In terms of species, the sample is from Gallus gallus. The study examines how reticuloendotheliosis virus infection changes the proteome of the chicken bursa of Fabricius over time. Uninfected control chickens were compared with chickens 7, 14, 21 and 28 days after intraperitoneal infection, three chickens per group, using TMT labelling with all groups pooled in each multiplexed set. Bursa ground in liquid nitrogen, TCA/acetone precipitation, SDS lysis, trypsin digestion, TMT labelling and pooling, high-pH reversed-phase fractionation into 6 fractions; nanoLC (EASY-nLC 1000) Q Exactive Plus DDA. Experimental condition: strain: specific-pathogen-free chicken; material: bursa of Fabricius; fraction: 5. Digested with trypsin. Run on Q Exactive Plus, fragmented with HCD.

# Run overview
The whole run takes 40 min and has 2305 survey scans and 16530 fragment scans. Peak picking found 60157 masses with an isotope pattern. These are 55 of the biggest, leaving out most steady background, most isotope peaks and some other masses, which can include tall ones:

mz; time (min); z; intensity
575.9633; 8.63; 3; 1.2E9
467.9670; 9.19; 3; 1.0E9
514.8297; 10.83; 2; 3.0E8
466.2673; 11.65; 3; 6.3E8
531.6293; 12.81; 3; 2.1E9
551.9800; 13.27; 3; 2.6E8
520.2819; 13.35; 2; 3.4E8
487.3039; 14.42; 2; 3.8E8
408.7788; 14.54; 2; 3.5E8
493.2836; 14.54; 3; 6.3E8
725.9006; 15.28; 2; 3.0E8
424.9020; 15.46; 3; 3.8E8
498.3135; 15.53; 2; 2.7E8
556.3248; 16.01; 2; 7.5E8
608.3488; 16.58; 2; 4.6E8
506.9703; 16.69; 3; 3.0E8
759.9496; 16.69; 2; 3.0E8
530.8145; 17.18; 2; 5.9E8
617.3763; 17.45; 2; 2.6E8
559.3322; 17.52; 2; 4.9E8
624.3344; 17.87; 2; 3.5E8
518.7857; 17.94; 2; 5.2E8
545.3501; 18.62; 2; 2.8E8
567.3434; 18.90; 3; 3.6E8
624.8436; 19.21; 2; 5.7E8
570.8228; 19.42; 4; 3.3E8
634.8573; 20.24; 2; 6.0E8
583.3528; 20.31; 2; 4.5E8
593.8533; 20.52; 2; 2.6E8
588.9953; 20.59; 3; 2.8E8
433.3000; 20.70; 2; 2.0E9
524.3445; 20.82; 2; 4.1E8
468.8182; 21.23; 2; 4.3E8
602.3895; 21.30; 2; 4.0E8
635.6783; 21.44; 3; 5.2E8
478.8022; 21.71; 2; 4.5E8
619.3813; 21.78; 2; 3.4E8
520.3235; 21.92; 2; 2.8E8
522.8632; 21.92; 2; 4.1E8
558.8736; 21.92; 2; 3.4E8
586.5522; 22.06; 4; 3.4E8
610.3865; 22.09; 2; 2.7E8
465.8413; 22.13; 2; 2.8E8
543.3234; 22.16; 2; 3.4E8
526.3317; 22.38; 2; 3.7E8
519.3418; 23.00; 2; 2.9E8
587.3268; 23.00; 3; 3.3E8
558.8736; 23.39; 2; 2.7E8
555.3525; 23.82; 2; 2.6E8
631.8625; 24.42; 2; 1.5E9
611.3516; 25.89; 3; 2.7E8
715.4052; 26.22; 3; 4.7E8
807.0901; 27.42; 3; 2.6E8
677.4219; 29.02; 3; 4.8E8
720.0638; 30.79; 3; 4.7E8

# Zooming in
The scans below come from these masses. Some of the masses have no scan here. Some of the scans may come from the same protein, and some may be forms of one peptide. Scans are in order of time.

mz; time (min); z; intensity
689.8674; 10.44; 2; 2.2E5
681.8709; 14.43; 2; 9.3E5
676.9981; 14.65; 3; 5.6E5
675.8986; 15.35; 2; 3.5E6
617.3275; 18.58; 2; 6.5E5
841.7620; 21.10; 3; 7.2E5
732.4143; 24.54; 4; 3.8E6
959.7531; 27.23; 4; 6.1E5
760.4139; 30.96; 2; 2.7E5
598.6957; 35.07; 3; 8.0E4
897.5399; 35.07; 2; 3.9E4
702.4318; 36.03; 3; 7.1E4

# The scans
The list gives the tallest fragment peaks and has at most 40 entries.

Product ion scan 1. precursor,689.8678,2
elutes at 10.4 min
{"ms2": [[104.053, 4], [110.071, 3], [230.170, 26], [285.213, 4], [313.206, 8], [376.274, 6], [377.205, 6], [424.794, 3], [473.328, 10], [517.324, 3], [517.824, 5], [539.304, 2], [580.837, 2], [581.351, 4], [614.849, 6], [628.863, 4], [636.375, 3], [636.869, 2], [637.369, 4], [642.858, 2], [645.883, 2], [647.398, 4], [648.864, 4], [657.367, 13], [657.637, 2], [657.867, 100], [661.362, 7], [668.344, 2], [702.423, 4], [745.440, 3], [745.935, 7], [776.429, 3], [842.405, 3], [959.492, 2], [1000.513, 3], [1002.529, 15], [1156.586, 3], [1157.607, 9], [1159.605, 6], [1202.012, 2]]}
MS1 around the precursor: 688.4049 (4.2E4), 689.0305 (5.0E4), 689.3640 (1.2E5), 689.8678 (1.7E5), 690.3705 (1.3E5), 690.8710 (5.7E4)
Plausible peptides: {"(tmt)-M(ox)PEESSPK(tmt)": 0.99}
Protein: Monoglyceride lipase (MGLL, A0A3Q2U9E5)
Peak identities:
  104.053 immonium M
  230.170 tag ion
  376.274 y1
  377.205 b1
  473.328 y2
  539.304 b3-CH4SO
  647.398 y4
  657.867 p-CH4SO++
  668.344 b4-CH4SO
  776.429 y5
  842.405 b6-CH4SO
  1002.529 y7

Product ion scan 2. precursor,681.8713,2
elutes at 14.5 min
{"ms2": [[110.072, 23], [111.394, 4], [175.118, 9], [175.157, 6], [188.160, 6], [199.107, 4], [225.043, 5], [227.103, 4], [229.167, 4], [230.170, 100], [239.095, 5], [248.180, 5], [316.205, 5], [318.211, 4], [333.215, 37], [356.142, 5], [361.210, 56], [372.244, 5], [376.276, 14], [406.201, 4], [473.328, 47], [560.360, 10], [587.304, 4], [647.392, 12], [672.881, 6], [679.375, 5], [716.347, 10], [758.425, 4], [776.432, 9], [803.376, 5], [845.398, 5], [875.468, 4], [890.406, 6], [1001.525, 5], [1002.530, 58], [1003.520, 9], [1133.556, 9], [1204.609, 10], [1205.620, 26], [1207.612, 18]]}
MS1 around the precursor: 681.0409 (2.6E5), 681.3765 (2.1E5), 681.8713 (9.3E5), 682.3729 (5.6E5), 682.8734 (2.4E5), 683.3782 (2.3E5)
Against scan 1, the neutral mass is about 15.99 Da lighter. The peaks in common include that scan's y1, y2, y4, y5 and y7. Shifted by that mass: that scan's b1 to 361.210.
Plausible peptides: {"(tmt)-MPEESSPK(tmt)": 0.99}
Protein: Monoglyceride lipase (MGLL, A0A3Q2U9E5)
Peak identities:
  199.107 int. PE-CO
  227.103 int. PE
  230.170 tag ion
  333.215 a1
  356.142 int. PEE
  361.210 b1
  376.276 y1
  473.328 y2
  560.360 y3
  587.304 b3
  647.392 y4
  716.347 b4
  758.425 y5-H2O
  776.432 y5
  803.376 b5
  890.406 b6
  1002.530 y7

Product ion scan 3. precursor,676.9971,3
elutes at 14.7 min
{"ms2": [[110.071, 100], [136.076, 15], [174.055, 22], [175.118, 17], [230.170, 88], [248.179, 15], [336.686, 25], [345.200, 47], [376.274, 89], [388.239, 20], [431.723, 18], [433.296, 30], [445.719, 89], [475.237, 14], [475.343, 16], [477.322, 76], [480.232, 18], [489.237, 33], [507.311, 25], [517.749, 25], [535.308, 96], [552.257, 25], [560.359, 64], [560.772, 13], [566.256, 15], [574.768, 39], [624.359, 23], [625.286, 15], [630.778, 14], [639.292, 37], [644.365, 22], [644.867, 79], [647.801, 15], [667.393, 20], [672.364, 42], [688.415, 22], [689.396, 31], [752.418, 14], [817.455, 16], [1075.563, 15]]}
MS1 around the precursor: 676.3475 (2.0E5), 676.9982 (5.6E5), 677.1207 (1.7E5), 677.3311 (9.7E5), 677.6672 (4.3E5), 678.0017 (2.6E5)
Plausible peptides: {"(tmt)-GTFHW(diox)SGNEQM(ox)TK(tmt)": 0.90}
Protein: Methionine adenosyltransferase 2 subunit beta (MAT2B, A0A8V0Y736)
Peak identities:
  110.071 immonium H
  230.170 tag ion
  336.686 b4++
  376.274 y1
  388.239 b2
  445.719 b5++
  477.322 y2
  480.232 b6-H2O++
  489.237 b6++
  507.311 a3
  517.749 b7++
  535.308 b3
  560.359 y3-CH4SO
  566.256 b8-NH3++
  574.768 b8++
  624.359 y3
  630.778 b9-NH3++
  639.292 b9++
  672.364 b4
  688.415 y4-CH4SO
  752.418 y4
  1075.563 y8-CH4SO

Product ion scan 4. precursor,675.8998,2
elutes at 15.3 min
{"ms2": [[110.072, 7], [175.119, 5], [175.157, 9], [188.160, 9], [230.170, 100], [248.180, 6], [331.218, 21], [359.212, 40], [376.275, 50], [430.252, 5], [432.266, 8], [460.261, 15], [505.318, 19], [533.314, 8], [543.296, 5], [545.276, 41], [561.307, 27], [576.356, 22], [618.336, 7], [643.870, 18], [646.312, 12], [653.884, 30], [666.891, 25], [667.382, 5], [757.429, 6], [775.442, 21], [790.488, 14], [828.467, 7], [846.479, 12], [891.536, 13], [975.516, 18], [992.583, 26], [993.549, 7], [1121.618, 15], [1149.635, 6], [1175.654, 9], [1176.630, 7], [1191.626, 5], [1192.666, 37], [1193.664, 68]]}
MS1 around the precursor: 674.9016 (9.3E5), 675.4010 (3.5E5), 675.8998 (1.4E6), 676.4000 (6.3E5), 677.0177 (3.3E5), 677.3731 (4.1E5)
Plausible peptides: {"(tmt)-ETTLTAEK(tmt)": 0.99}
Protein: thioredoxin-disulfide reductase (NADPH) (TXNRD2, A0A8V1A0M7)
Peak identities:
  230.170 tag ion
  331.218 a1
  359.212 b1
  376.275 y1
  432.266 a2
  460.261 b2
  505.318 y2
  533.314 a3
  543.296 b3-H2O
  561.307 b3
  576.356 y3
  666.891 p-H2O++
  667.382 p-NH3++
  757.429 b5-H2O
  775.442 b5
  790.488 y5
  828.467 b6-H2O
  846.479 b6
  891.536 y6
  975.516 b7
  992.583 y7

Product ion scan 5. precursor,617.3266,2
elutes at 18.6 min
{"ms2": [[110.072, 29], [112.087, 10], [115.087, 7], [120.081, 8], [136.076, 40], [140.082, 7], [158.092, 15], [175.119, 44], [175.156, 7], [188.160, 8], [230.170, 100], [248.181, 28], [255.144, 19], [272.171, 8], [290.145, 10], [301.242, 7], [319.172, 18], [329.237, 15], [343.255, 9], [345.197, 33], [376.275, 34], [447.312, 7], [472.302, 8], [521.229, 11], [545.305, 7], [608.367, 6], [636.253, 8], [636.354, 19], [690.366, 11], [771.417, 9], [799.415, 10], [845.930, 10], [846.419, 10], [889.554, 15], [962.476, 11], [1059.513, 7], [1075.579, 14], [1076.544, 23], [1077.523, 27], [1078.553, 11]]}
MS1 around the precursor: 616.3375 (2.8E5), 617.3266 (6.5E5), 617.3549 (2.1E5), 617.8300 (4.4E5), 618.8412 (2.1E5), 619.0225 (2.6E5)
Plausible peptides: {"(tmt)-GTFTYYPR": 0.85}
Protein: Receptor interacting serine/threonine kinase 1 (RIPK1, Q5F3U2)
Peak identities:
  112.087 immonium R-NH3
  120.081 immonium F
  136.076 immonium Y
  158.092 y1-NH3
  175.119 y1
  230.170 tag ion
  255.144 y2-NH3
  272.171 y2
  636.354 b4
  771.417 a5
  799.415 b5
  846.419 y6
  962.476 b6

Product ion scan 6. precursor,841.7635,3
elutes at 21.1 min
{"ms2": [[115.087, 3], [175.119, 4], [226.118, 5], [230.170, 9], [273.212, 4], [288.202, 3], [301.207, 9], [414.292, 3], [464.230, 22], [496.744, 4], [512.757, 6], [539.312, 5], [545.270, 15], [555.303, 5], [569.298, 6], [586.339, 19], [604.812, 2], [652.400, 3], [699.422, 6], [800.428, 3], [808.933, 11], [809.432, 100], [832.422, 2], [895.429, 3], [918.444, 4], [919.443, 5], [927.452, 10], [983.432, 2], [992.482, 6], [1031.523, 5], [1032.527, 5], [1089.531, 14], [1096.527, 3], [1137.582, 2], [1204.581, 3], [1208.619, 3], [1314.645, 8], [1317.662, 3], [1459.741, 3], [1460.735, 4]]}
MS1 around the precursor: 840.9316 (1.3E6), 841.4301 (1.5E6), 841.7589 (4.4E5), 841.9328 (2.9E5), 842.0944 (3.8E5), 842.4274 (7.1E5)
Plausible peptides: {"(tmt)-ATHLC(cam)DPLAPQPPSSTTLAC(cam)R selected as M+1": 0.99}
Protein: 2-(3-amino-3-carboxypropyl)histidine synthase subunit 2 (DPH2, Q5ZKI2)
Peak identities:
  175.119 y1
  230.170 tag ion
  273.212 a1
  301.207 b1
  464.230 b6++
  496.744 y9++
  512.757 b7++
  539.312 b3
  545.270 y10++
  569.298 b8++
  604.812 b9++
  652.400 b4
  895.429 y8
  927.452 b6
  992.482 y9
  1089.531 y10
  1137.582 b8
  1208.619 b9
  1314.645 y12

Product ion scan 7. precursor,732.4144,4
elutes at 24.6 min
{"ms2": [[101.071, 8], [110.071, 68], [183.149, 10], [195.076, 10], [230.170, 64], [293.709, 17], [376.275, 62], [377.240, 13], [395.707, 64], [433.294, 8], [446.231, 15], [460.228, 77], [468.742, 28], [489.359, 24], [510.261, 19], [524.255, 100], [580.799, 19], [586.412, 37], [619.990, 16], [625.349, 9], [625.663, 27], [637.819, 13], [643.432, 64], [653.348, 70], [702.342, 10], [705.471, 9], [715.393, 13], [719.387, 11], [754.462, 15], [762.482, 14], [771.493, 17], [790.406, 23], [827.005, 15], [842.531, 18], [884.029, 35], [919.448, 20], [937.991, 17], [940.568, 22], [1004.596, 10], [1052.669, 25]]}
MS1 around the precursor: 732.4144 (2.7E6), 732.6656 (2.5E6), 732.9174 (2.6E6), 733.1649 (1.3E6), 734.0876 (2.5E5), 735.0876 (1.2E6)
Plausible peptides: {"(tmt)-FFEHEQLNENK(tmt)PLAQGPLK(tmt)": 0.99}
Protein: 5'-nucleotidase, cytosolic IB (NT5C1B, F1NV37)
Peak identities:
  101.071 immonium Q
  110.071 immonium H
  230.170 tag ion
  293.709 y3++
  376.275 y1
  377.240 b1
  395.707 b4++
  460.228 b5++
  489.359 y2
  524.255 b6++
  580.799 b7++
  586.412 y3
  625.349 a3
  625.663 b11+++
  637.819 b8++
  643.432 y4
  653.348 b3
  702.342 b9++
  705.471 y9++
  715.393 int. NENK(tmt)
  719.387 b14+++
  754.462 y5-NH3
  762.482 y10++
  771.493 y5
  790.406 b4
  827.005 y11++
  842.531 y6
  884.029 y12++
  919.448 b5
  937.991 b11++
  940.568 y13++
  1004.596 y14++
  1052.669 y8

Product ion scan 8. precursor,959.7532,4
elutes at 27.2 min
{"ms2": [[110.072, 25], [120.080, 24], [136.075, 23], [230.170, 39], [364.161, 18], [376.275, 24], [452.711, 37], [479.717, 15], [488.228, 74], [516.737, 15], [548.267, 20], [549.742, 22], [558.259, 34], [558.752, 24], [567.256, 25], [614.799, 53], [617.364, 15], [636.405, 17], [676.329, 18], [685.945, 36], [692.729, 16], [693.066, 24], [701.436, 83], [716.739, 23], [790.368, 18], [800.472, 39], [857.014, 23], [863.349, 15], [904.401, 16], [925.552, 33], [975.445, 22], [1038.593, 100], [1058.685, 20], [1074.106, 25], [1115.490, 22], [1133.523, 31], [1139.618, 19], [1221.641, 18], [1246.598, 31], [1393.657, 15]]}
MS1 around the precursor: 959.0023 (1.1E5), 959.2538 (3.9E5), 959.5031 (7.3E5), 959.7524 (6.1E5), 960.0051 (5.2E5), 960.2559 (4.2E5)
Plausible peptides: {"(tmt)-SAC(cam)QNNAGTLFYMAPEHLNDVNVK(tmt)PVEK(tmt) selected as M+2": 0.99}
Protein: Receptor interacting serine/threonine kinase 1 (RIPK1, Q5F3U2)
Peak identities:
  110.072 immonium H
  120.080 immonium F
  136.075 immonium Y
  230.170 tag ion
  364.161 int. PEH
  376.275 y1
  548.267 b3
  617.364 y12+++
  636.405 y7++
  676.329 b4
  685.945 y8++
  692.729 y14+++
  693.066 y14+++ M+1
  701.436 y4
  790.368 b5
  800.472 y10++
  857.014 y11++
  904.401 b6
  925.552 y12++
  975.445 b7
  1038.593 y14++
  1058.685 y5
  1074.106 y15++
  1115.490 b9-H2O
  1133.523 b9
  1139.618 y16++
  1246.598 b10
  1393.657 b11

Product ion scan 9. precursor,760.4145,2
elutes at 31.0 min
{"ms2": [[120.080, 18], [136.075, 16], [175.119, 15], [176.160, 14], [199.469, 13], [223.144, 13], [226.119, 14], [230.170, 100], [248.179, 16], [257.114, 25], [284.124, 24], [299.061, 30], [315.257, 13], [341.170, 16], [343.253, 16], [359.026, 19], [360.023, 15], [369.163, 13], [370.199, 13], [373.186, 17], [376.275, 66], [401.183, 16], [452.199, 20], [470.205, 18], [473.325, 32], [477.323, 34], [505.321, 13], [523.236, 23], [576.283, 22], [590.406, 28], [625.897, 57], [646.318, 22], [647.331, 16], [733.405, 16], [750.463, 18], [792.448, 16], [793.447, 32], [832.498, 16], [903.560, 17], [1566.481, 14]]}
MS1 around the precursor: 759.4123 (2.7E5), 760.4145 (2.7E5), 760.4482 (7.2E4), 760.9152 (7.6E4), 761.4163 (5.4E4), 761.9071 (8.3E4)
Plausible peptides: unidentified

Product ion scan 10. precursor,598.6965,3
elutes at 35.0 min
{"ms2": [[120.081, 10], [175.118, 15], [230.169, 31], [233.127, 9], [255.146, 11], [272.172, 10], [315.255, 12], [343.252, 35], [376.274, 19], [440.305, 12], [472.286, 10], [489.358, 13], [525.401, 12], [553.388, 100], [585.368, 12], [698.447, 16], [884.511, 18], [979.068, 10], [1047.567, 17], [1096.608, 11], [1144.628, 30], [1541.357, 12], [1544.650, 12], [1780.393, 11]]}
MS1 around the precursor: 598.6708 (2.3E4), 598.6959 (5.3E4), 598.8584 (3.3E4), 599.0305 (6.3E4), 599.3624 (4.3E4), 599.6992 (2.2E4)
Plausible peptides: {"(tmt)-IPIPPYGELLTVPR": 0.99}
Protein: SH2 domain containing 2A (SH2D2A, A0A8V1A3U3)
Peak identities:
  175.118 y1
  230.169 tag ion
  255.146 y2-NH3
  272.172 y2
  315.255 a1
  343.252 b1
  440.305 b2
  472.286 y4
  525.401 a3
  553.388 b3
  585.368 y5
  698.447 y6
  884.511 y8
  1047.567 y9
  1096.608 b8
  1144.628 y10

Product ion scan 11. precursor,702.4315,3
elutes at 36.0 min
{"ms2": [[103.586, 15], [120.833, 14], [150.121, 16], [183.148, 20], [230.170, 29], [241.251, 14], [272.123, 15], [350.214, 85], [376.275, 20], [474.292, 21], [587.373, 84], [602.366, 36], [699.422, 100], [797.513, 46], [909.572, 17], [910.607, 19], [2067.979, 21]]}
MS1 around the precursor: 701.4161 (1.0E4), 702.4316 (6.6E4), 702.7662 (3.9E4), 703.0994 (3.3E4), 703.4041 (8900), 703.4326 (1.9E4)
Plausible peptides: {"(tmt)-MLIPILTGQPLPPEK(tmt)": 0.99}
Protein: glutathione transferase (GSTT1L, A0A8V1ACT1)
Peak identities:
  230.170 tag ion
  350.214 y4++
  376.275 y1
  474.292 b2
  587.373 b3
  602.366 y3
  699.422 y4
  797.513 b5
  909.572 y6
  910.607 b6

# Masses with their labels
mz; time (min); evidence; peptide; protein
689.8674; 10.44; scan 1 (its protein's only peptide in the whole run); (tmt)-M(ox)PEESSPK(tmt); MGLL (rests on one peptide)
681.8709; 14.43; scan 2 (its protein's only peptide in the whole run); (tmt)-MPEESSPK(tmt); MGLL (rests on one peptide)
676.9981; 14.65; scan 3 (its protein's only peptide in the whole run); (tmt)-GTFHW(diox)SGNEQM(ox)TK(tmt); MAT2B (rests on one peptide)
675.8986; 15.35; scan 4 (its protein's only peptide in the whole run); (tmt)-ETTLTAEK(tmt); TXNRD2 (rests on one peptide)
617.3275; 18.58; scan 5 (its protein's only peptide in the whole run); (tmt)-GTFTYYPR; RIPK1 (rests on one peptide)
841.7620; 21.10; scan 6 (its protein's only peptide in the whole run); (tmt)-ATHLC(cam)DPLAPQPPSSTTLAC(cam)R selected as M+1; DPH2 (rests on one peptide)
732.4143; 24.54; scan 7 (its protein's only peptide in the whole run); (tmt)-FFEHEQLNENK(tmt)PLAQGPLK(tmt); NT5C1B (rests on one peptide)
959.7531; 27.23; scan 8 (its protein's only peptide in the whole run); (tmt)-SAC(cam)QNNAGTLFYMAPEHLNDVNVK(tmt)PVEK(tmt) selected as M+2; RIPK1 (rests on one peptide)
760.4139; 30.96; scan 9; no label; -
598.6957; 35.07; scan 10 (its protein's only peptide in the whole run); (tmt)-IPIPPYGELLTVPR; SH2D2A (rests on one peptide)
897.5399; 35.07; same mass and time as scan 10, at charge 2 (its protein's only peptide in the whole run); (tmt)-IPIPPYGELLTVPR; SH2D2A (rests on one peptide)
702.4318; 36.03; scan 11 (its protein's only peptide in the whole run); (tmt)-MLIPILTGQPLPPEK(tmt); GSTT1L (rests on one peptide)

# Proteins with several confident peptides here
- Scans 5 and 8: 2 peptides of Receptor interacting serine/threonine kinase 1 (RIPK1, Q5F3U2). These scans cover residues 176-203 and 524-531 of its 683 residues.